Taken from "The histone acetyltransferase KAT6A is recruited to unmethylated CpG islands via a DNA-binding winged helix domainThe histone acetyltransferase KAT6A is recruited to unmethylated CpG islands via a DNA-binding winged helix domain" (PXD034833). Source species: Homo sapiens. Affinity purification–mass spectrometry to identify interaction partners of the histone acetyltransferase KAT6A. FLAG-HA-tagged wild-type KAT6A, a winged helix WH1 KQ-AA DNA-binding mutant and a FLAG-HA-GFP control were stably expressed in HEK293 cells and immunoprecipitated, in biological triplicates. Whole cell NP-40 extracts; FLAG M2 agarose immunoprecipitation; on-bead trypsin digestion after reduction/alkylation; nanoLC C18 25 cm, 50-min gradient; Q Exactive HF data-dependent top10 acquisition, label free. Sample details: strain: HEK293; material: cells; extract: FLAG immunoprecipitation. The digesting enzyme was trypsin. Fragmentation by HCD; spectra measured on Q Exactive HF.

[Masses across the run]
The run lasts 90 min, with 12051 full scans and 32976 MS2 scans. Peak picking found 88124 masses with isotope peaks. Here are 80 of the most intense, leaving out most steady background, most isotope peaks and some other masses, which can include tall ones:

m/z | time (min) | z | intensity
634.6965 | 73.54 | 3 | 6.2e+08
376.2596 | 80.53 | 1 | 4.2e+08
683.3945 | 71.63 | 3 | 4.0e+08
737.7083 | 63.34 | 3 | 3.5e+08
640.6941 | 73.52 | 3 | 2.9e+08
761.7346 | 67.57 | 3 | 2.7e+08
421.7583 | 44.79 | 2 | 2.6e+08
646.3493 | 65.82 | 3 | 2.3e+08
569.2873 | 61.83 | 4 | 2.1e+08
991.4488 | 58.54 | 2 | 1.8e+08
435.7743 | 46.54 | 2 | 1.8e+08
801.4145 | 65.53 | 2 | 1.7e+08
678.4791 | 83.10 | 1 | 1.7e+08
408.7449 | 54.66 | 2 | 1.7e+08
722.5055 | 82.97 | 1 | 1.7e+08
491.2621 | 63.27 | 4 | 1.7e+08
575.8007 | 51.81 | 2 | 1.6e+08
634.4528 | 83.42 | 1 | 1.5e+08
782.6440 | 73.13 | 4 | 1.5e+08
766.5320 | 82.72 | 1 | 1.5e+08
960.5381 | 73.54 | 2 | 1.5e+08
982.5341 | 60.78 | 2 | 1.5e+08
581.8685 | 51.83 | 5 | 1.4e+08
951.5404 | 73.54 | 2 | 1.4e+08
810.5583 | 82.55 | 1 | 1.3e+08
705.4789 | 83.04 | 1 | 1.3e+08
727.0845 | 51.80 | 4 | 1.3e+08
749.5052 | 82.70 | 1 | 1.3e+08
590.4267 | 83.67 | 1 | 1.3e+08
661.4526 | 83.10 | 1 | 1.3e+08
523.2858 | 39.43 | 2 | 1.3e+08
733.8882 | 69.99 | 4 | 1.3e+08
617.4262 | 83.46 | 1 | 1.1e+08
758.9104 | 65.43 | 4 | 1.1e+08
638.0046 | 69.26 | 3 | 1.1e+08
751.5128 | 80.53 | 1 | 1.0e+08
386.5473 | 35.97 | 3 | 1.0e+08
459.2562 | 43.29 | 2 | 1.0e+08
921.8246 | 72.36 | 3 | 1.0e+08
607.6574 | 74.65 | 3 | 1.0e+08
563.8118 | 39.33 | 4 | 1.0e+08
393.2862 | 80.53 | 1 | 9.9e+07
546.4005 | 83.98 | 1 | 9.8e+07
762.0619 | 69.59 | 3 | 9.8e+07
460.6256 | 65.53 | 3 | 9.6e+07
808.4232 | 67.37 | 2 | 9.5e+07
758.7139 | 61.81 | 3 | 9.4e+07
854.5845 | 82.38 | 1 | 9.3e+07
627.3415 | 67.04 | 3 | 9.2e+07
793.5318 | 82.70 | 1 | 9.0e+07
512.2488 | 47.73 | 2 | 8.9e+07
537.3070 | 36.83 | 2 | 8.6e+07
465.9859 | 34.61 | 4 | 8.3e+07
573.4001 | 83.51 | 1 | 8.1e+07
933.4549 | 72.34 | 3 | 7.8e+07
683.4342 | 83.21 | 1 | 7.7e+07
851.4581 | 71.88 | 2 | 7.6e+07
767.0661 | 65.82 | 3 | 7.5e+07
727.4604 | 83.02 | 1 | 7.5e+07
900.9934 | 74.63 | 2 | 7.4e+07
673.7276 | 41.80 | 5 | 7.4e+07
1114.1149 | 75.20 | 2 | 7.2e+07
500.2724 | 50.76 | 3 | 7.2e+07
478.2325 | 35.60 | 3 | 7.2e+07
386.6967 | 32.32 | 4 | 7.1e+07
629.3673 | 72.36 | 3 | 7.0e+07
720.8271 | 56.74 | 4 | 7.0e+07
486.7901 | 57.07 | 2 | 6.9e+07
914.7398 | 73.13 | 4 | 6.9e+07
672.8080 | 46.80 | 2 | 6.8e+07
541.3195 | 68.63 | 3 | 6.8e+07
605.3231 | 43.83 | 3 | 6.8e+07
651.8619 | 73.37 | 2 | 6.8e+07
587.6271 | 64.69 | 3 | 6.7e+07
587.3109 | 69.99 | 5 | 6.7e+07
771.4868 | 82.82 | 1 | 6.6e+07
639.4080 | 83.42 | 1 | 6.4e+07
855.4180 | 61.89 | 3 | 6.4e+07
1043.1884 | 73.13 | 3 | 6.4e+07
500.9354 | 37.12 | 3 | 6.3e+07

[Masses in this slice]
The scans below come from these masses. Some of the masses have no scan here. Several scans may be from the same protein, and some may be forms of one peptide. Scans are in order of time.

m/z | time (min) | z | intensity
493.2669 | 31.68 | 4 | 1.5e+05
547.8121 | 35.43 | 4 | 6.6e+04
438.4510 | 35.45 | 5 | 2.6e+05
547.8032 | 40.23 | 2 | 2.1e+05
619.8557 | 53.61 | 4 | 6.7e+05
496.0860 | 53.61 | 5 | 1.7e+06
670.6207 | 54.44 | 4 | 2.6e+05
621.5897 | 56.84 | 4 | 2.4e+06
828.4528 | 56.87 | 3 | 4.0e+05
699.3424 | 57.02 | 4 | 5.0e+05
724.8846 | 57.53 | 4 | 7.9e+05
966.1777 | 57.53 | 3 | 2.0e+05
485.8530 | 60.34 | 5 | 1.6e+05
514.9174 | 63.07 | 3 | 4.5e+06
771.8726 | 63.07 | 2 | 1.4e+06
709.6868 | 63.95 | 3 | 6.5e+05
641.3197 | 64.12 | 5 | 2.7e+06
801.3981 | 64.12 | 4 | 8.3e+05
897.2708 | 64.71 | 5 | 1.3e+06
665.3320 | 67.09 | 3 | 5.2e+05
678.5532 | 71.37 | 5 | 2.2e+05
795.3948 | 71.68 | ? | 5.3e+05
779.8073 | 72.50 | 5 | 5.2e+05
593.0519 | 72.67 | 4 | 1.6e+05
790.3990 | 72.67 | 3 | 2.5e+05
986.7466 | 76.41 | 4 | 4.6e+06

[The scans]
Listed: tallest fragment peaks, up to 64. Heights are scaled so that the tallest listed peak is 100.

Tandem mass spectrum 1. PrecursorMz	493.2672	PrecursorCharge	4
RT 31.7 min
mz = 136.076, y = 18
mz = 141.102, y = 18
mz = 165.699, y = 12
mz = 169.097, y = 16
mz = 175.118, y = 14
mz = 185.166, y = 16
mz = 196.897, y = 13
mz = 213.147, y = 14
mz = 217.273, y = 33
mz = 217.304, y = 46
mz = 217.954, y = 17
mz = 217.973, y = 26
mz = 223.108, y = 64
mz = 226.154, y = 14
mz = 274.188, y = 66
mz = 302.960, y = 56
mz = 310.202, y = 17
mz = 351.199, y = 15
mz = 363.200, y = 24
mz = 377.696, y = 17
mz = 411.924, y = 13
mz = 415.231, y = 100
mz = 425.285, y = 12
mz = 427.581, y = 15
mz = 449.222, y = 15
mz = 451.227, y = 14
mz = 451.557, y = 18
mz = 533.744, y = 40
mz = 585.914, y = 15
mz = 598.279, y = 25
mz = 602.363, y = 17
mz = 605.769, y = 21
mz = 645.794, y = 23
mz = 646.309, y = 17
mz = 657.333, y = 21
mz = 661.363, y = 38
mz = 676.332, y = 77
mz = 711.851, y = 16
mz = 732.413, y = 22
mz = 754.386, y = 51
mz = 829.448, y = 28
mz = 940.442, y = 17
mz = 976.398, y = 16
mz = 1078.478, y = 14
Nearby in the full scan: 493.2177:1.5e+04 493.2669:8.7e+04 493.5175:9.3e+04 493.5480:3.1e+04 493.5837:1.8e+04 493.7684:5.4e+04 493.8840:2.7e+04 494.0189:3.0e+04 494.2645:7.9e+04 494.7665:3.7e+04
Assignment: KKPPPAPEGKGEPGPNDVR (prob. 0.90)
Source protein: La-related protein 1 (LARP1, Q6PKG0)
Labelled peaks:
- 676.332: y(13) 2+
- 274.188: y(2)
- 754.386: y(7)
- 657.333: y(6)
- 377.696: y(7) 2+
- 940.442: y(9)
- 310.202: b(6) 2+
- 602.363: b(6)-NH3
- 711.851: y(14) 2+
- 226.154: b(4) 2+
- 451.227: y(13) 3+
- 175.118: y(1)

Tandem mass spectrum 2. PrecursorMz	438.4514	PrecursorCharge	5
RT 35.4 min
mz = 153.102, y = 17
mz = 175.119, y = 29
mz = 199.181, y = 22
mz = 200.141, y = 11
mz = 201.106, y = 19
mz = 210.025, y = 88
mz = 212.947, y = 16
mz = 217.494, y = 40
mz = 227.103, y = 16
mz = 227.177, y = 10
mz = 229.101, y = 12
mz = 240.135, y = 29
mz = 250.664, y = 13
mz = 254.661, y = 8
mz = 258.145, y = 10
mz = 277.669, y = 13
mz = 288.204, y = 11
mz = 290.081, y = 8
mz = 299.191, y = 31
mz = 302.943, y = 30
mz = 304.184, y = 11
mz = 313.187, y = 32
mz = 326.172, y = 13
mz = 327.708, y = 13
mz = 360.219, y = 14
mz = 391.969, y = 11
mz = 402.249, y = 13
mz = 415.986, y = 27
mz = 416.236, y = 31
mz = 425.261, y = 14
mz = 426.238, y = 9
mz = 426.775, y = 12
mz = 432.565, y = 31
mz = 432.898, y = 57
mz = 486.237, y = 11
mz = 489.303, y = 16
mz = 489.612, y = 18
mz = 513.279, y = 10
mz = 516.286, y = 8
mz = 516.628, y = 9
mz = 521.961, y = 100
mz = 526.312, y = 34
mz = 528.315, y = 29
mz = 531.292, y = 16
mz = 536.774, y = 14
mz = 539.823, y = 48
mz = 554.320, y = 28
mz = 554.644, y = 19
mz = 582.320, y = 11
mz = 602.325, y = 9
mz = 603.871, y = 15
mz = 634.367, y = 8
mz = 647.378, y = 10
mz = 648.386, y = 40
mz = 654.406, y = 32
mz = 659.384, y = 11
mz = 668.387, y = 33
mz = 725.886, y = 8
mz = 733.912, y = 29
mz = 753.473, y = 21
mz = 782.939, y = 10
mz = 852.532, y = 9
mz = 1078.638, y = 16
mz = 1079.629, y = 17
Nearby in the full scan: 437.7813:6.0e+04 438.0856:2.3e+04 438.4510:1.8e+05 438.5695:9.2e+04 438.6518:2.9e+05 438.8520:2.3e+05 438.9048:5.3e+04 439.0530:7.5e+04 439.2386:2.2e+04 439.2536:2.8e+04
Assignment: AKKEAPPMEKPEVVKTHLR (prob. 0.99)
Source protein: Small ribosomal subunit protein uS19 (RPS15, P62841)
Labelled peaks:
- 521.961: y(13) 3+
- 539.823: y(9) 2+
- 526.312: y(4)
- 668.387: y(11) 2+
- 313.187: b(6) 2+
- 654.406: y(5)
- 175.119: y(1)
- 733.912: y(12) 2+
- 240.135: int(KE-H2O)
- 528.315: b(5)
- 554.320: y(14) 3+
- 753.473: y(6)
- 201.106: int(PM-CO)
- 489.612: y(12) 3+
- 227.103: int(PE)
- 1078.638: y(9)
- 603.871: y(10) 2+
- 425.261: y(3)
- 360.219: y(9) 3+
- 327.708: y(5) 2+
- 326.172: int(PEV)
- 229.101: int(PM)
- 426.775: y(7) 2+
- 486.237: int(PMEK)
- 200.141: b(2)
- 659.384: y(11)-H2O 2+
- 288.204: y(2)
- 304.184: b(6)-H2O 2+
- 258.145: int(KE)
- 426.238: int(KEAP)
- 852.532: y(7)

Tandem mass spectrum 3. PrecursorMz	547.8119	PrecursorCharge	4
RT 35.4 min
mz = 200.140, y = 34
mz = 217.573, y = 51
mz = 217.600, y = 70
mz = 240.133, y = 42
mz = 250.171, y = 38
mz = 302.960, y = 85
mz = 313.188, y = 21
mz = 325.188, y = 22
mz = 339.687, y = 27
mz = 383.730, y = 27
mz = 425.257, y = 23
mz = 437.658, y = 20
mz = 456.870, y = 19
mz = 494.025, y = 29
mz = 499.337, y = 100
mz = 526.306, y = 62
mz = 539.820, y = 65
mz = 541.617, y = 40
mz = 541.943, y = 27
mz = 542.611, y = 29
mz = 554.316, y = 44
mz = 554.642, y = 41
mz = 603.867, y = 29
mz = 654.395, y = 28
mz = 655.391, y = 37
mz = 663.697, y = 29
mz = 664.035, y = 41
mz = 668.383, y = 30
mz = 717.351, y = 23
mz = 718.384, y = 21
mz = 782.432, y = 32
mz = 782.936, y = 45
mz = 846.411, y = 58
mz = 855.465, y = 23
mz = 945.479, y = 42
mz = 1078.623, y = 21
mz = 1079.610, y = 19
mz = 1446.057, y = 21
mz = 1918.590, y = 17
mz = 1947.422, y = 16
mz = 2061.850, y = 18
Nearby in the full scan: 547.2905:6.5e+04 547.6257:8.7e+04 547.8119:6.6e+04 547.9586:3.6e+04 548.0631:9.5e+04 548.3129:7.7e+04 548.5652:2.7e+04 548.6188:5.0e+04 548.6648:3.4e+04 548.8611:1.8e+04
The same neutral mass as scan 2, at another charge and at about the same time. Shared peaks include that scan's y(3), y(4), y(5), y(9), y(9) 2+, y(10) 2+, y(11) 2+ and y(14) 3+.
Assignment: AKKEAPPMEKPEVVKTHLR (prob. 0.99)
Source protein: Small ribosomal subunit protein uS19 (RPS15, P62841)
Labelled peaks:
- 539.820: y(9) 2+
- 526.306: y(4)
- 782.936: y(13) 2+ isotope
- 554.316: y(14) 3+
- 664.035: y(17) 3+ isotope
- 200.140: b(2)
- 782.432: y(13) 2+
- 668.383: y(11) 2+
- 663.697: y(17) 3+
- 603.867: y(10) 2+
- 654.395: y(5)
- 425.257: y(3)
- 1078.623: y(9)
- 718.384: b(13) 2+
- 313.188: b(6) 2+

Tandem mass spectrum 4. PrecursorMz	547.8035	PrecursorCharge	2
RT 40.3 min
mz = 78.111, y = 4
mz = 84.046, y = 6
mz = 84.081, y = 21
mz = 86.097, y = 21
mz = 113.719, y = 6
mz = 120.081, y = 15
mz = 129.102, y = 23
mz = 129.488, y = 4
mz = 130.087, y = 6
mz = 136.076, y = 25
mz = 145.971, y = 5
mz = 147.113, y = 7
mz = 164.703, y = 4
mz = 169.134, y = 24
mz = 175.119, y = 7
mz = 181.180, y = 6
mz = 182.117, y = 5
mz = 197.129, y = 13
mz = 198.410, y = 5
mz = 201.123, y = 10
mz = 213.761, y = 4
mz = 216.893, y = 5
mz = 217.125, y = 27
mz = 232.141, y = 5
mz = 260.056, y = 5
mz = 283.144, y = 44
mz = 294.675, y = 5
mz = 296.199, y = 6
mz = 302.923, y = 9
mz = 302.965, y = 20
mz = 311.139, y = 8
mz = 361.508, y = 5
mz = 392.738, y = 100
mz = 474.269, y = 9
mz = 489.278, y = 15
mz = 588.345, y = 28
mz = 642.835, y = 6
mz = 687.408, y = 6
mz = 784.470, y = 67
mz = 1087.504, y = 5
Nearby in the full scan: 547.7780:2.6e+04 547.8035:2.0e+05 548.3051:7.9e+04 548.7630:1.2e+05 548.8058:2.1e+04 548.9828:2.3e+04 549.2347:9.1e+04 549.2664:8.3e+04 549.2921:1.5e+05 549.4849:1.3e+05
Assignment: FYPVVKEGR (prob. 0.99)
Source protein: La-related protein 1 (LARP1, Q6PKG0)
Labelled peaks:
- 392.738: y(7) 2+
- 784.470: y(7)
- 283.144: a(2)
- 588.345: y(5)
- 136.076: imm. Y
- 169.134: int(PV-CO)
- 84.081: imm. K-NH3
- 489.278: y(4)
- 120.081: imm. F
- 197.129: int(PV)
- 474.269: y(8) 2+
- 311.139: b(2)
- 175.119: y(1)
- 296.199: int(PVV)
- 687.408: y(6)
- 84.046: imm. E-H2O
- 232.141: y(2)
- 294.675: y(5) 2+

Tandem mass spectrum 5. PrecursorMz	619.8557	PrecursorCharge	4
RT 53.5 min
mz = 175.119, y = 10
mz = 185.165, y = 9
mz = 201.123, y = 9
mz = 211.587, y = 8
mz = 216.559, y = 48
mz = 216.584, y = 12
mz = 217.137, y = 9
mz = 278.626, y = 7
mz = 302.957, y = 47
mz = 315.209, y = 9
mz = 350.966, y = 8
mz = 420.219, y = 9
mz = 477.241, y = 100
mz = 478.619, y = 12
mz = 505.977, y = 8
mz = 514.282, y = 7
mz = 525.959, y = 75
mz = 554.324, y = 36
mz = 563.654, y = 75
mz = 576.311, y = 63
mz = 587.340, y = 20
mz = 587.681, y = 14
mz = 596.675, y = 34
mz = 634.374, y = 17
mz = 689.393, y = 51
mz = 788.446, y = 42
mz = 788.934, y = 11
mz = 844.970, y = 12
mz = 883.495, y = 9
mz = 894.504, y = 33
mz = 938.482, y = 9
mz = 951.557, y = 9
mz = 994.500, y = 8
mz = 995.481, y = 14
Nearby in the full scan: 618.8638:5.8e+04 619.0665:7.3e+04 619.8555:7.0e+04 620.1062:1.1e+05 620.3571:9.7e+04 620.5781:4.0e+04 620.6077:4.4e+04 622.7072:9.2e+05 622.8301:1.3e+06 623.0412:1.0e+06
Assignment: ALRDAKLDKAQIHDLVLVGGSTR (prob. 0.90)
Source protein: Heat shock 70 kDa protein 1A (HSPA1A, P0DMV8)
Labelled peaks:
- 477.241: y(5)
- 563.654: b(15) 3+
- 525.959: b(14) 3+
- 576.311: y(6)
- 689.393: y(7)
- 596.675: b(16) 3+
- 894.504: b(16) 2+
- 634.374: b(17) 3+
- 844.970: b(15) 2+
- 788.934: y(15)-NH3 2+
- 175.119: y(1)
- 883.495: b(8)
- 420.219: y(4)

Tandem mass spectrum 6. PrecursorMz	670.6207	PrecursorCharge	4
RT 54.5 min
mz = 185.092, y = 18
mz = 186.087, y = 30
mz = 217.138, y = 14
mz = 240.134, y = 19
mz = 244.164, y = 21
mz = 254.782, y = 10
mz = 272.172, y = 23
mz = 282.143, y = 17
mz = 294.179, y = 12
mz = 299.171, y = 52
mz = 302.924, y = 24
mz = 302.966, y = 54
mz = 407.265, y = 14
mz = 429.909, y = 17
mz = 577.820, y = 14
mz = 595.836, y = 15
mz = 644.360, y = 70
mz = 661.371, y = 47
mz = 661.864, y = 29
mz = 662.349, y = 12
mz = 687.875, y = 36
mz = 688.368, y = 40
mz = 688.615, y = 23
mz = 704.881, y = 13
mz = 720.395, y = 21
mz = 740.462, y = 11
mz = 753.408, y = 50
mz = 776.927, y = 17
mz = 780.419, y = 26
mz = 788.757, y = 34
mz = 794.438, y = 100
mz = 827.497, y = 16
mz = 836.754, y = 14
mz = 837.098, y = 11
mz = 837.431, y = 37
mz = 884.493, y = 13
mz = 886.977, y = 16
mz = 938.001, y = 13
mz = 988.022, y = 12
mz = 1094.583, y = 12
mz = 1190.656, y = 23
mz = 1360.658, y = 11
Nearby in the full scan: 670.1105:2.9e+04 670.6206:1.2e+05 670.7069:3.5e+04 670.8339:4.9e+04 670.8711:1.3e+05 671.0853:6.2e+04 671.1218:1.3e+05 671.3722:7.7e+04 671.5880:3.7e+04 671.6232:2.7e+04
Assignment: NALPPVLTTVNGQSPPEHSAPAKVVR (prob. 0.90)
Source protein: La-related protein 1 (LARP1, Q6PKG0)
Labelled peaks:
- 794.438: y(23) 3+
- 644.360: y(12) 2+
- 299.171: b(3)
- 837.431: y(16) 2+
- 687.875: y(13) 2+
- 186.087: b(2)
- 780.419: y(15) 2+
- 1190.656: y(11)
- 240.134: int(APA)
- 185.092: int(SP)
- 282.143: b(3)-NH3
- 429.909: y(12) 3+
- 886.977: y(17) 2+
- 827.497: y(8)
- 595.836: y(11) 2+
- 407.265: int(LPPV)
- 988.022: y(19) 2+
- 294.179: int(PPV)

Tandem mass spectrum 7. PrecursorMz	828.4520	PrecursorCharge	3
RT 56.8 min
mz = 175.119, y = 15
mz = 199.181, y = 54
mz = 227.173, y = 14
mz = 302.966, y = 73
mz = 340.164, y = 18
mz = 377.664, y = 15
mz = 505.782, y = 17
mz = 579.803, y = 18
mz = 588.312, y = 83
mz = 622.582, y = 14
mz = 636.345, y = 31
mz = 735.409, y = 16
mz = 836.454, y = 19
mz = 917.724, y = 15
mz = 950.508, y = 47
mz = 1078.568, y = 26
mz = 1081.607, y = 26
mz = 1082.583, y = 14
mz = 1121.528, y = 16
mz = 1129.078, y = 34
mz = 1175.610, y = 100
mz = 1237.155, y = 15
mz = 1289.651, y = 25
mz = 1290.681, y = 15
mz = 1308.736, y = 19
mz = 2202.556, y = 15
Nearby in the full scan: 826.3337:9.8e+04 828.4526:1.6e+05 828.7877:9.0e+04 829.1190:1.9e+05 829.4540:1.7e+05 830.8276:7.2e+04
Assignment: LIGDAAKNQVALNPQNTVFDAKR (prob. 0.99)
Source protein: Heat shock 70 kDa protein 1A (HSPA1A, P0DMV8)
Labelled peaks:
- 1175.610: y(10)
- 588.312: y(10) 2+
- 199.181: a(2)
- 950.508: y(8)
- 1129.078: y(21) 2+
- 636.345: y(5)
- 1081.607: b(11)
- 1078.568: y(9)
- 1289.651: y(11)
- 1308.736: b(13)
- 836.454: y(7)
- 579.803: y(10)-NH3 2+
- 505.782: b(10) 2+
- 735.409: y(6)
- 175.119: y(1)
- 227.173: b(2)

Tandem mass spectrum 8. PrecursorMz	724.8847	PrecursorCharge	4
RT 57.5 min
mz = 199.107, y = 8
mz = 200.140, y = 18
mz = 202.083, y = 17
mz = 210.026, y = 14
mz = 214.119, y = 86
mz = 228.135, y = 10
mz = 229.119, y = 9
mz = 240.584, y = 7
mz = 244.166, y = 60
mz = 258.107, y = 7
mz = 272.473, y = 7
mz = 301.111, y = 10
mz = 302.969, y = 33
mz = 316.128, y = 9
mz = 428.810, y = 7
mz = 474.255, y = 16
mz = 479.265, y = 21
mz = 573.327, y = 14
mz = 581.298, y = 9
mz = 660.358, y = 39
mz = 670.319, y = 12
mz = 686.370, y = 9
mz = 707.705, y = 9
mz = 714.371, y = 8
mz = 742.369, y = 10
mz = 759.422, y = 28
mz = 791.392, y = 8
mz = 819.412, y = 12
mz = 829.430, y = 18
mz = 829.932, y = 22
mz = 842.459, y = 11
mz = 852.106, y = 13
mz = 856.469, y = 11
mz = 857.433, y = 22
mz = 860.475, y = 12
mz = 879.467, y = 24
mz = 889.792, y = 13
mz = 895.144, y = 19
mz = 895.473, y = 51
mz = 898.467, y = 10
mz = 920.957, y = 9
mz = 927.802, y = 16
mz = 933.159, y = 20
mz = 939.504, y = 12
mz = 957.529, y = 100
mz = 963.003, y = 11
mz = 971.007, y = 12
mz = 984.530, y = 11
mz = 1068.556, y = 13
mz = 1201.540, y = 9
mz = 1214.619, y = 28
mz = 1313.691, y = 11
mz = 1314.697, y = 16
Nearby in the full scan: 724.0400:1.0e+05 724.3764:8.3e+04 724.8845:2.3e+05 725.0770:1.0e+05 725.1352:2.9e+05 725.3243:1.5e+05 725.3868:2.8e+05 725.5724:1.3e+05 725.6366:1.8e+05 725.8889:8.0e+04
Assignment: VNLDSEQAVKEEKIVEQPTVSVTEPK (prob. 0.99)
Source protein: DNA polymerase delta subunit 3 (POLD3, Q15054)
Labelled peaks:
- 957.529: y(9)
- 214.119: b(2)
- 244.166: y(2)
- 895.473: y(24) 3+ isotope
- 660.358: y(6)
- 1214.619: y(11)
- 759.422: y(7)
- 857.433: y(23) 3+
- 479.265: y(9) 2+
- 933.159: y(25) 3+
- 895.144: y(24) 3+
- 200.140: int(NL-CO)
- 474.255: y(4)
- 1314.697: y(12) isotope
- 573.327: y(5)
- 1068.556: y(10)-NH3
- 860.475: y(8)
- 939.504: y(9)-H2O
- 842.459: y(15) 2+
- 1313.691: y(12)
- 228.135: int(NL)
- 898.467: y(16)-NH3 2+
- 229.119: y(4)-NH3 2+
- 199.107: int(PT)
- 258.107: int(EQ)

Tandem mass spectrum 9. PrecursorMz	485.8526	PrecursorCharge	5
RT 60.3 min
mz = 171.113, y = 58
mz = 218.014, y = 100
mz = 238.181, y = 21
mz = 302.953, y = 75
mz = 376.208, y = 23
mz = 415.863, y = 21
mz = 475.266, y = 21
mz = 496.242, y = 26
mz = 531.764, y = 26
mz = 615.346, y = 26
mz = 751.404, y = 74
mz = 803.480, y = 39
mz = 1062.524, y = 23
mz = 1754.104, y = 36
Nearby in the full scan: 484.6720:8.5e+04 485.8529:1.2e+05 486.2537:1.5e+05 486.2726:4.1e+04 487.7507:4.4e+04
Assignment: KGSKVGDFGDAINWPTPGEIAHK isolated at M+1 (prob. 0.60)
Source protein: La-related protein 1 (LARP1, Q6PKG0), if the peptide is right
Labelled peaks:
- 751.404: y(7)
- 531.764: b(11) 2+
- 496.242: b(10) 2+
- 376.208: y(7) 2+
- 1062.524: b(11)
- 475.266: y(9) 2+

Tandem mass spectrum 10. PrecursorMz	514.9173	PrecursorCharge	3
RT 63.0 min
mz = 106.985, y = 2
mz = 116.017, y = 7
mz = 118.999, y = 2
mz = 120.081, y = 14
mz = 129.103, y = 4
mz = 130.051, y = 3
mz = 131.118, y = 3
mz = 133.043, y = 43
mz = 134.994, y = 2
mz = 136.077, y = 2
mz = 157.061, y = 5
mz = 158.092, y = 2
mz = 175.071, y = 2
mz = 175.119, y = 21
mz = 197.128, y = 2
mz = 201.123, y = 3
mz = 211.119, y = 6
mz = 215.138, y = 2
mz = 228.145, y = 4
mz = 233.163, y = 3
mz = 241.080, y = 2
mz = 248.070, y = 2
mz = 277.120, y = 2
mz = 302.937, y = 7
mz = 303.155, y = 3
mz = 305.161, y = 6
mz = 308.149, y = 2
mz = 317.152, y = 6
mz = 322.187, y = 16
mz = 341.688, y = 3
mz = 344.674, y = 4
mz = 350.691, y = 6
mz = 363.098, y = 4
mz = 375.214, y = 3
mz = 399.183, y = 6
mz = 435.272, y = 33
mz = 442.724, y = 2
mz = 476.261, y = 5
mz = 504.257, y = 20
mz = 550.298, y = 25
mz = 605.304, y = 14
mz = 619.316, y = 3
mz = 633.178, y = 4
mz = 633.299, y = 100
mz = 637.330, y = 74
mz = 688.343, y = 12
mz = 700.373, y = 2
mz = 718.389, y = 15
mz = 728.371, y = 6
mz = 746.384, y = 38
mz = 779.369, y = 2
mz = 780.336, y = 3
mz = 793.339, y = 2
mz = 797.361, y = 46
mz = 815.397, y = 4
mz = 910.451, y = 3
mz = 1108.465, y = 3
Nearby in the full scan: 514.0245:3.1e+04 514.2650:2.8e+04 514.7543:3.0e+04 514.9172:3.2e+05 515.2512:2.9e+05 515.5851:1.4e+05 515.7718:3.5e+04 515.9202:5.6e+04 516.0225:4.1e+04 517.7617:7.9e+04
Assignment: ARFEELC[Carbamidomethyl]SDLFR (prob. 0.99)
Source protein: Heat shock 70 kDa protein 1A (HSPA1A, P0DMV8) (or a close relative)
Labelled peaks:
- 633.299: b(5)
- 637.330: y(5)
- 797.361: y(6)
- 133.043: imm. C(cam)
- 746.384: b(6)
- 435.272: y(3)
- 550.298: y(4)
- 175.119: y(1)
- 504.257: b(4)
- 322.187: y(2)
- 718.389: a(6)
- 605.304: a(5)
- 120.081: imm. F
- 211.119: b(2)-NH3
- 305.161: y(2)-NH3
- 728.371: b(6)-H2O
- 317.152: b(5) 2+
- 399.183: y(6) 2+
- 476.261: a(4)
- 363.098: int(C[Carbamidomethyl]SD)
- 228.145: b(2)
- 780.336: y(6)-NH3
- 910.451: y(7)
- 375.214: b(3)
- 619.316: y(5)-H2O
- 1108.465: b(9)
- 158.092: y(1)-NH3
- 248.070: int(C[Carbamidomethyl]S)
- 277.120: int(FE)
- 308.149: b(5)-H2O 2+

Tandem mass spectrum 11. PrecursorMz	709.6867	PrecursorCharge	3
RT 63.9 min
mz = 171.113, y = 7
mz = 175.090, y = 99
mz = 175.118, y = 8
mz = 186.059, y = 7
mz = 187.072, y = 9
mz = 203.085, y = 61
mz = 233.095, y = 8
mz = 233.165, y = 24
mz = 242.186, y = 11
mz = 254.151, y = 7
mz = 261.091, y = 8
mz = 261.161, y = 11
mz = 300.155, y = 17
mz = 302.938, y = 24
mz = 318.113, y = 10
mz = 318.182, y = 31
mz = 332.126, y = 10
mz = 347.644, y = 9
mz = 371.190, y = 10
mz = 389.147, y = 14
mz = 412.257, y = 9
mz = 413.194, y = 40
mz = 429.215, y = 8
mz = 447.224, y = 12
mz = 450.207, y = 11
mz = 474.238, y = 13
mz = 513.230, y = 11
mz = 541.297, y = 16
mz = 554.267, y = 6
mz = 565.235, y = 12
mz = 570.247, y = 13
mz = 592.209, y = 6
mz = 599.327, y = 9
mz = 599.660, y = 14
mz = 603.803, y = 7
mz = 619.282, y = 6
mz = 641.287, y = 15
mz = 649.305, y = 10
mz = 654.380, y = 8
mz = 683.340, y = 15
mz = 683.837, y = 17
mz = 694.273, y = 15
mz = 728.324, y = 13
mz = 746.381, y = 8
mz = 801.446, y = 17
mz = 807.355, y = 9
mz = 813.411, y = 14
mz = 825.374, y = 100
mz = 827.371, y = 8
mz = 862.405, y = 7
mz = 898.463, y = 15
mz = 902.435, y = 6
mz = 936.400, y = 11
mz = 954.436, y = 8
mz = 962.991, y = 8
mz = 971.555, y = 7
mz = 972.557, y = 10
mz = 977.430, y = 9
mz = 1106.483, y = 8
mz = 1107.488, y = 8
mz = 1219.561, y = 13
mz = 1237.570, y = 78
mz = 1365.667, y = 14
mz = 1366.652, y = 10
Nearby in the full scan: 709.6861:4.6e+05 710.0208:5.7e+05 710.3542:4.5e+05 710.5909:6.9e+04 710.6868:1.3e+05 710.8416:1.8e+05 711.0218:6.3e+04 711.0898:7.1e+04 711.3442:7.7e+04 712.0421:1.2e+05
Assignment: AMEGIFIKPSVEPSAGHDEL (prob. 0.99)
Source protein: Stromal cell-derived factor 2-like protein 1 (SDF2L1, Q9HCN8)
Labelled peaks:
- 825.374: y(8)
- 175.090: a(2)
- 1237.570: y(12)
- 203.085: b(2)
- 413.194: y(8) 2+
- 318.182: int(GIF)
- 233.165: int(IF-CO)
- 300.155: int(EGI)
- 683.837: y(13) 2+ isotope
- 683.340: y(13) 2+
- 898.463: y(17) 2+
- 641.287: y(6)
- 813.411: y(15) 2+
- 1365.667: y(13)
- 389.147: b(4)
- 728.324: y(7)
- 1219.561: y(12)-H2O
- 570.247: y(5)
- 565.235: int(PSAGHD)
- 447.224: int(EGIF)
- 261.161: int(IF)
- 242.186: int(IK)
- 513.230: y(4)
- 936.400: y(9)-H2O
- 450.207: int(PSAGH)
- 332.126: b(3)
- 318.113: int(MEG)
- 649.305: b(6)
- 187.072: int(EG)
- 807.355: y(8)-H2O
- 412.257: int(KPSV)
- 962.991: y(18) 2+
- 261.091: int(ME)
- 233.095: int(ME-CO)
- 171.113: int(GI)
- 619.282: y(12) 2+

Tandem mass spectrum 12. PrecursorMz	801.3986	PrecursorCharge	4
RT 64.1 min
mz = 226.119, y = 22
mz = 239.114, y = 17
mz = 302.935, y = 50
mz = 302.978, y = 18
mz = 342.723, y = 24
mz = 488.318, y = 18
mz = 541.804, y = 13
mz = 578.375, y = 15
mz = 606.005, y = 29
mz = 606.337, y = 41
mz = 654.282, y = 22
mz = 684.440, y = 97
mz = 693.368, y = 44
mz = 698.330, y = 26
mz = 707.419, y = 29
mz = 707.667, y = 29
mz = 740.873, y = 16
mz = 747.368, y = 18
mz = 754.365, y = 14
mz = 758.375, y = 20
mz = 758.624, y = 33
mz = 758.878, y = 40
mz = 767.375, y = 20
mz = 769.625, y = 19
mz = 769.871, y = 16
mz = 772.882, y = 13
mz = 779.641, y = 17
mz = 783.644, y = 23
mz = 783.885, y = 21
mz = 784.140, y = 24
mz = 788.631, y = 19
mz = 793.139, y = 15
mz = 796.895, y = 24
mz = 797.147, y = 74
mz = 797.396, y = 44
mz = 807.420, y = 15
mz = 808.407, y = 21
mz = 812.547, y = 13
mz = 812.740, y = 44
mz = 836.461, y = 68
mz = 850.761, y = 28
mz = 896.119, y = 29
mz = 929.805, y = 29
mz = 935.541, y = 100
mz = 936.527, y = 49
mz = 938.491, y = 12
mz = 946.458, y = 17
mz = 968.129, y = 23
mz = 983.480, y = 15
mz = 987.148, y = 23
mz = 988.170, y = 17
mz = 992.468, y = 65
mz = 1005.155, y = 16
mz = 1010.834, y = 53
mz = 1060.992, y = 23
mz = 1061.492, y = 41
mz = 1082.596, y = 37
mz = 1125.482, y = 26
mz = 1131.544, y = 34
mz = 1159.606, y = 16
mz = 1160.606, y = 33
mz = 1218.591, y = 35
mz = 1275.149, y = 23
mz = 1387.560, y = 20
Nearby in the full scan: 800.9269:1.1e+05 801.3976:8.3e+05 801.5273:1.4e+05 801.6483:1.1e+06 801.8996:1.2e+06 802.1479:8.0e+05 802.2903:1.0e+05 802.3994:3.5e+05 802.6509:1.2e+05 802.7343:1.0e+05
Assignment: ATAGDTHLGGEDFDNRLVNHFVEEFKRK (prob. 0.99)
Source protein: Heat shock 70 kDa protein 1A (HSPA1A, P0DMV8)
Labelled peaks:
- 935.541: y(7)
- 797.147: precursor-NH3 4+
- 836.461: y(6)
- 992.468: b(19) 2+
- 1010.834: y(26) 3+
- 693.368: y(16) 3+
- 797.396: precursor-NH3 4+ isotope
- 812.740: y(20) 3+
- 606.337: y(14) 3+ isotope
- 1061.492: b(20) 2+ isotope
- 758.878: y(26) 4+ 2nd isotope
- 1082.596: y(8)
- 1218.591: y(20) 2+
- 758.624: y(26) 4+ isotope
- 929.805: y(23) 3+
- 707.667: b(20) 3+
- 606.005: y(14) 3+
- 896.119: y(22) 3+
- 707.419: y(5)
- 1125.482: b(12)
- 796.895: precursor-H2O 4+
- 1275.149: y(21) 2+
- 987.148: y(25) 3+
- 1060.992: b(20) 2+
- 654.282: b(7)
- 226.119: b(3)-H2O
- 1387.560: b(14)
- 758.375: y(26) 4+
- 767.375: b(8)
- 239.114: int(TH)
- 578.375: y(4)
- 541.804: y(8) 2+

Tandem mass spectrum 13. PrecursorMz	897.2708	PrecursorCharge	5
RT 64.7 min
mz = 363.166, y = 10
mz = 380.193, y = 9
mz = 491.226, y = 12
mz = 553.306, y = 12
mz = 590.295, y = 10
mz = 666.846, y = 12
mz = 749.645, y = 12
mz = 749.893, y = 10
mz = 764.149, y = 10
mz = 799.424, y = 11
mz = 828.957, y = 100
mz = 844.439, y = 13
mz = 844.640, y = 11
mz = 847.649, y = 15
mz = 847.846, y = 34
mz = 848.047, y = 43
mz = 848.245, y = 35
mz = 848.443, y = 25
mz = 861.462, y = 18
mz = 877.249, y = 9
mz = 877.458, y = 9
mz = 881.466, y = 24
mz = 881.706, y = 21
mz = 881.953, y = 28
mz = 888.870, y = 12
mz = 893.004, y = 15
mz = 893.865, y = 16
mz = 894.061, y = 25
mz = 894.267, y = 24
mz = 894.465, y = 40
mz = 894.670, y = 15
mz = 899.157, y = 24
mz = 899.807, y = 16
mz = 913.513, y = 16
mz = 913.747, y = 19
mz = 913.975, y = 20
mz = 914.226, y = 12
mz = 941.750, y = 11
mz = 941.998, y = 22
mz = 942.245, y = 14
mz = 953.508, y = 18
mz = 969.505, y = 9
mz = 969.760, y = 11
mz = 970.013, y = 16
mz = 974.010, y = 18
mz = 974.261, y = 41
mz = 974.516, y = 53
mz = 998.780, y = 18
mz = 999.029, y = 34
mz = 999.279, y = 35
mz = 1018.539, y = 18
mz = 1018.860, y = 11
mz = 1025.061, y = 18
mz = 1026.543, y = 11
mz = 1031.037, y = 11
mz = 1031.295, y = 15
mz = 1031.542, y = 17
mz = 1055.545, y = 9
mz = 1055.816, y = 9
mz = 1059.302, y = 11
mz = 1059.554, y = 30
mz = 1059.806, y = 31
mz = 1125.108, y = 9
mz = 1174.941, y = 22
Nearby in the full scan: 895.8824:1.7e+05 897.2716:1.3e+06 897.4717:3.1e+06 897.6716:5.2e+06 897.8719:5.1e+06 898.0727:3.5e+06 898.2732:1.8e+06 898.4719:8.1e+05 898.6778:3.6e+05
Assignment: TFNQVEIKPEMIGHYLGEFSITYKPVKHGRPGIGATHSSR (prob. 0.90)
Source protein: Small ribosomal subunit protein uS19 (RPS15, P62841)
Labelled peaks:
- 828.957: y(16) 2+
- 848.047: y(38) 5+ 2nd isotope
- 894.465: precursor-NH3 5+ 3rd isotope
- 848.245: y(38) 5+ 3rd isotope
- 847.846: y(38) 5+ isotope
- 894.061: precursor-NH3 5+ isotope
- 894.267: precursor-NH3 5+ 2nd isotope
- 899.157: y(25) 3+
- 1174.941: y(32) 3+
- 1025.061: y(19) 2+
- 953.508: y(26) 3+
- 861.462: y(24) 3+
- 893.865: precursor-NH3 5+
- 893.004: y(17) 2+
- 847.649: y(38) 5+
- 491.226: b(4)
- 666.846: y(13) 2+
- 590.295: b(5)
- 363.166: b(3)
- 1125.108: y(21) 2+

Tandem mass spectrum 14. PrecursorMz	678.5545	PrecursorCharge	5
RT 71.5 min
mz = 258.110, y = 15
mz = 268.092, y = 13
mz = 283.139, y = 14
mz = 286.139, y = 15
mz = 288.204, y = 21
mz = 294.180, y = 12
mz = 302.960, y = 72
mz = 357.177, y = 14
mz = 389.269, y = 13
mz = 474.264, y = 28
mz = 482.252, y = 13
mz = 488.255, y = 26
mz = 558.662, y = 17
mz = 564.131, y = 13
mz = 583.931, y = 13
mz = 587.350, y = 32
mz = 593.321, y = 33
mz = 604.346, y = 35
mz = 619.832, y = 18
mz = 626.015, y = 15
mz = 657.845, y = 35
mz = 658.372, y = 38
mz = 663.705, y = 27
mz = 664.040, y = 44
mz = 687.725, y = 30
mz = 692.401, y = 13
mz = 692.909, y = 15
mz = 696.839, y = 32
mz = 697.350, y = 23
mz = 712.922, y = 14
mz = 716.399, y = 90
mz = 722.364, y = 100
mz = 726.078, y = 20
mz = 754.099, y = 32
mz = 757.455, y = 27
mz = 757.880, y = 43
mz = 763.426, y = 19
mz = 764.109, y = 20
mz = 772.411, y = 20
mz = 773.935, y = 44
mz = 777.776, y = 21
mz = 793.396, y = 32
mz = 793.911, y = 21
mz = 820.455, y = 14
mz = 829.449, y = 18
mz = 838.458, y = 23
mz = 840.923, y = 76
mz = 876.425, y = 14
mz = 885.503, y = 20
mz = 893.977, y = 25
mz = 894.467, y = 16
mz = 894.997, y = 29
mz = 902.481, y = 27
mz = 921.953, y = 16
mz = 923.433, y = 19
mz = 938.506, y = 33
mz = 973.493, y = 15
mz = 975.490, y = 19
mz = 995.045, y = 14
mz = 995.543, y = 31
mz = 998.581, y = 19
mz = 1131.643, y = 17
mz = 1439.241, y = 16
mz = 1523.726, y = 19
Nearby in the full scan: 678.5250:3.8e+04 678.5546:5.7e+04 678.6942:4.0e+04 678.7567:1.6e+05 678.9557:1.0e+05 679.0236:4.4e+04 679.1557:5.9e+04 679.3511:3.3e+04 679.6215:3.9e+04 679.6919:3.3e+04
Assignment: KHRDHAMVPLEEAAQEYQEKLQVALGELR (prob. 0.99)
Source protein: E3 ubiquitin-protein ligase TRIM21 (TRIM21, P19474)
Labelled peaks:
- 722.364: b(12) 2+
- 773.935: y(13) 2+
- 757.880: b(13) 2+
- 657.845: b(11) 2+
- 593.321: b(10) 2+
- 587.350: y(5)
- 793.396: b(14) 2+
- 474.264: y(4)
- 902.481: y(15) 2+
- 757.455: y(7)
- 488.255: b(8) 2+
- 893.977: y(15)-NH3 2+
- 838.458: y(14) 2+
- 288.204: y(2)
- 885.503: y(8)
- 998.581: y(9)
- 975.490: b(8)
- 829.449: y(14)-H2O 2+
- 921.953: b(16) 2+
- 876.425: b(7)
- 692.401: y(12) 2+
- 294.180: y(5) 2+

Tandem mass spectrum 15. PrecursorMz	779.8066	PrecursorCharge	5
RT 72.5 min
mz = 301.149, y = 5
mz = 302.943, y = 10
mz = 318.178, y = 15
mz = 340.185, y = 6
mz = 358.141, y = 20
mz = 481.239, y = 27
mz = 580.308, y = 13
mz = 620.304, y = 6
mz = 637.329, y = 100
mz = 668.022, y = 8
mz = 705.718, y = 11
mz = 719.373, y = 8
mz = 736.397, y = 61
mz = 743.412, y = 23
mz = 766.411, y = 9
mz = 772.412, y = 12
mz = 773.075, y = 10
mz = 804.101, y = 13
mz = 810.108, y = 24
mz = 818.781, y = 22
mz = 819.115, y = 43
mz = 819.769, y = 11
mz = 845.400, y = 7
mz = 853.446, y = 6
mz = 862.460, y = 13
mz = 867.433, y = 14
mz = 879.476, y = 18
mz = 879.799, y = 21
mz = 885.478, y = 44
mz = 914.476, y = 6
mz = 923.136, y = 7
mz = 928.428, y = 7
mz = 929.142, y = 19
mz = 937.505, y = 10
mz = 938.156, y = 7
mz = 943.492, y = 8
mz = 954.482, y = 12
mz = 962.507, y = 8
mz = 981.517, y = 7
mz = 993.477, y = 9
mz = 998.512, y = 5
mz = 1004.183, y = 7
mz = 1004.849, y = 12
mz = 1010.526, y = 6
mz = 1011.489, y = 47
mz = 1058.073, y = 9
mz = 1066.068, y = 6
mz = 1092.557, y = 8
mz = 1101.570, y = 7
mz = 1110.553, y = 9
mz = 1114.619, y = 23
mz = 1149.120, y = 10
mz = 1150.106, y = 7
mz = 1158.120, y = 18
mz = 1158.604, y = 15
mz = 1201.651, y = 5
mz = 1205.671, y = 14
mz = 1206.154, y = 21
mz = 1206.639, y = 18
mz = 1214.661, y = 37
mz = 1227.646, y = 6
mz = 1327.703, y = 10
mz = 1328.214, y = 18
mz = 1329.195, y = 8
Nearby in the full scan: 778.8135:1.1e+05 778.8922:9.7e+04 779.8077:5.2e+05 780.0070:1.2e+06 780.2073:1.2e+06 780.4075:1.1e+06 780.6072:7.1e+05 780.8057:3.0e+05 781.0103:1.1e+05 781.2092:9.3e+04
Assignment: EAPPMEKPEVVKTHLRDMIILPEMVGSMVGVYNGK (prob. 0.90)
Source protein: Small ribosomal subunit protein uS19 (RPS15, P62841)
Labelled peaks:
- 637.329: y(6)
- 736.397: y(7)
- 1011.489: y(10)
- 885.478: b(23) 3+
- 1214.661: b(21) 2+
- 481.239: y(4)
- 810.108: b(21) 3+
- 1206.154: b(21)-NH3 2+
- 358.141: int(PME)
- 929.142: b(24) 3+
- 1328.214: b(23) 2+ isotope
- 1158.120: b(20) 2+
- 318.178: y(3)
- 867.433: y(8)
- 580.308: y(5)
- 772.412: b(20) 3+
- 954.482: y(9)
- 1149.120: b(20)-H2O 2+
- 1327.703: b(23) 2+
- 1110.553: y(11)
- 993.477: y(10)-H2O
- 719.373: y(7)-NH3
- 1092.557: y(11)-H2O
- 1101.570: b(19) 2+
- 340.185: int(LPE)
- 620.304: y(6)-NH3
- 301.149: y(3)-NH3

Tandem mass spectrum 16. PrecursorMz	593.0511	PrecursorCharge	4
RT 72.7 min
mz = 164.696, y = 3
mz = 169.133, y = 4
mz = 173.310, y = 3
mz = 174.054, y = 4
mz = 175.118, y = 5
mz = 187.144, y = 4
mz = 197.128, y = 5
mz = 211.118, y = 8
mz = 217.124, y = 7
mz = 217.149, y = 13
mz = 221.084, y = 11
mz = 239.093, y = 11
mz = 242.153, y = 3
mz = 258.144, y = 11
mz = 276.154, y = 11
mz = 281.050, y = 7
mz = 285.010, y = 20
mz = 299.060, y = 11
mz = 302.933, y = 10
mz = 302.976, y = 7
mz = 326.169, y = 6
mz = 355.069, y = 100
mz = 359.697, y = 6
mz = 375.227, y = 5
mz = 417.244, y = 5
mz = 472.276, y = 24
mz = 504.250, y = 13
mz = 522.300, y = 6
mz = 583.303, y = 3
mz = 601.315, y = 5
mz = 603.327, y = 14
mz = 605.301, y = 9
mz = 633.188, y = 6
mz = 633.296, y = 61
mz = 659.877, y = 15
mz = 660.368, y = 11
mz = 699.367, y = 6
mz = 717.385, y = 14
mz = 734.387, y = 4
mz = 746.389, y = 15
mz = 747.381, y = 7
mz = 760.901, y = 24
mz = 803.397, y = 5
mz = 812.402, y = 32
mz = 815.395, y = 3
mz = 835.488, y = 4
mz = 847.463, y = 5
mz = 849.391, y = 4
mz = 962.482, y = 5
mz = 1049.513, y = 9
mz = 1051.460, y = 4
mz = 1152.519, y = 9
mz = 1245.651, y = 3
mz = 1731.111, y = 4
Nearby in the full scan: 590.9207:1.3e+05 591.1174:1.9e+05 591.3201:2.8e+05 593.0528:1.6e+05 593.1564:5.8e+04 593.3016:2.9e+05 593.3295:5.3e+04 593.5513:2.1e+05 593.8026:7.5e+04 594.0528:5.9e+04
Against scan 10, this peptide measures about 826.45 Da heavier. Shared peaks include that scan's b(4), b(5) and b(6). Moved by the same mass, divided by the ion's charge: that scan's y(6) 2+ to 812.402 (y(14) 2+ here).
Assignment: ARFEELCSDLFRSTLEPVEK (prob. 0.99)
Source protein: Heat shock 70 kDa protein 1A (HSPA1A, P0DMV8) (or a close relative)
Labelled peaks:
- 633.296: b(5)
- 812.402: y(14) 2+
- 472.276: y(4)
- 760.901: y(13) 2+
- 659.877: y(11) 2+
- 746.389: b(6)
- 717.385: y(12) 2+
- 603.327: y(10) 2+
- 504.250: b(4)
- 258.144: y(2)-H2O
- 276.154: y(2)
- 605.301: a(5)
- 211.118: b(2)-NH3
- 326.169: int(EPV)
- 197.128: int(PV)
- 601.315: y(5)
- 375.227: y(3)
- 803.397: y(14)-H2O 2+
- 849.391: b(7)
- 1051.460: b(9)
- 169.133: int(PV-CO)
- 583.303: y(5)-H2O

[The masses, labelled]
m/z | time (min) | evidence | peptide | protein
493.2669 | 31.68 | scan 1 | KKPPPAPEGKGEPGPNDVR | LARP1
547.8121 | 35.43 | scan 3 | AKKEAPPMEKPEVVKTHLR | RPS15
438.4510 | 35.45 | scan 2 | AKKEAPPMEKPEVVKTHLR | RPS15
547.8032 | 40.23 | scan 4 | FYPVVKEGR | LARP1
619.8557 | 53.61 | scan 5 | ALRDAKLDKAQIHDLVLVGGSTR | HSPA1A
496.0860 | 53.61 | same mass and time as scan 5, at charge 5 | ALRDAKLDKAQIHDLVLVGGSTR | HSPA1A
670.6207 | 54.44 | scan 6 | NALPPVLTTVNGQSPPEHSAPAKVVR | LARP1
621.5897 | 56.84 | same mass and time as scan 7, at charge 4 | LIGDAAKNQVALNPQNTVFDAKR | HSPA1A
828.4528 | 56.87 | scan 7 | LIGDAAKNQVALNPQNTVFDAKR | HSPA1A
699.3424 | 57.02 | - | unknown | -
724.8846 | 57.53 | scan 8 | VNLDSEQAVKEEKIVEQPTVSVTEPK | POLD3
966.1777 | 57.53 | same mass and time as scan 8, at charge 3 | VNLDSEQAVKEEKIVEQPTVSVTEPK | POLD3
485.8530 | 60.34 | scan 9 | KGSKVGDFGDAINWPTPGEIAHK isolated at M+1 (uncertain) | LARP1, if the peptide is right
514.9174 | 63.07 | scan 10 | ARFEELC[Carbamidomethyl]SDLFR | HSPA1A (or a close relative)
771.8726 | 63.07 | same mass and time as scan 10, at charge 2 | ARFEELC[Carbamidomethyl]SDLFR | HSPA1A (or a close relative)
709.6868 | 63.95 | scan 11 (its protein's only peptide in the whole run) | AMEGIFIKPSVEPSAGHDEL | SDF2L1 (rests on one peptide)
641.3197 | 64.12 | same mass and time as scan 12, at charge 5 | ATAGDTHLGGEDFDNRLVNHFVEEFKRK | HSPA1A
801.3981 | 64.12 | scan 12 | ATAGDTHLGGEDFDNRLVNHFVEEFKRK | HSPA1A
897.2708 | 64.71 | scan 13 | TFNQVEIKPEMIGHYLGEFSITYKPVKHGRPGIGATHSSR | RPS15
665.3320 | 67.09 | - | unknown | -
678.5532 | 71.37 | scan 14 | KHRDHAMVPLEEAAQEYQEKLQVALGELR | TRIM21
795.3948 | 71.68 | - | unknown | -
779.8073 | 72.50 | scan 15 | EAPPMEKPEVVKTHLRDMIILPEMVGSMVGVYNGK | RPS15
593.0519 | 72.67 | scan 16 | ARFEELCSDLFRSTLEPVEK | HSPA1A (or a close relative)
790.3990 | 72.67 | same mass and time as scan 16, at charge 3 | ARFEELCSDLFRSTLEPVEK | HSPA1A (or a close relative)
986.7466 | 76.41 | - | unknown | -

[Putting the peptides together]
- Scans 1, 4 and 6: 3 peptides of La-related protein 1 (LARP1, Q6PKG0). These scans cover residues 27-45, 130-155 and 800-808 of its 1096 residues. Scan 9 may belong here too.
- Scans 2, 3, 13 and 15: 3 peptides of Small ribosomal subunit protein uS19 (RPS15, P62841). These scans cover residues 63-140 of its 145 residues.
- Scans 5, 7, 10, 12 and 16: 5 peptides of Heat shock 70 kDa protein 1A (HSPA1A, P0DMV8). These scans cover residues 50-72, 221-248 and 300-342 of its 641 residues. 2 of the peptides could also come from a close relative.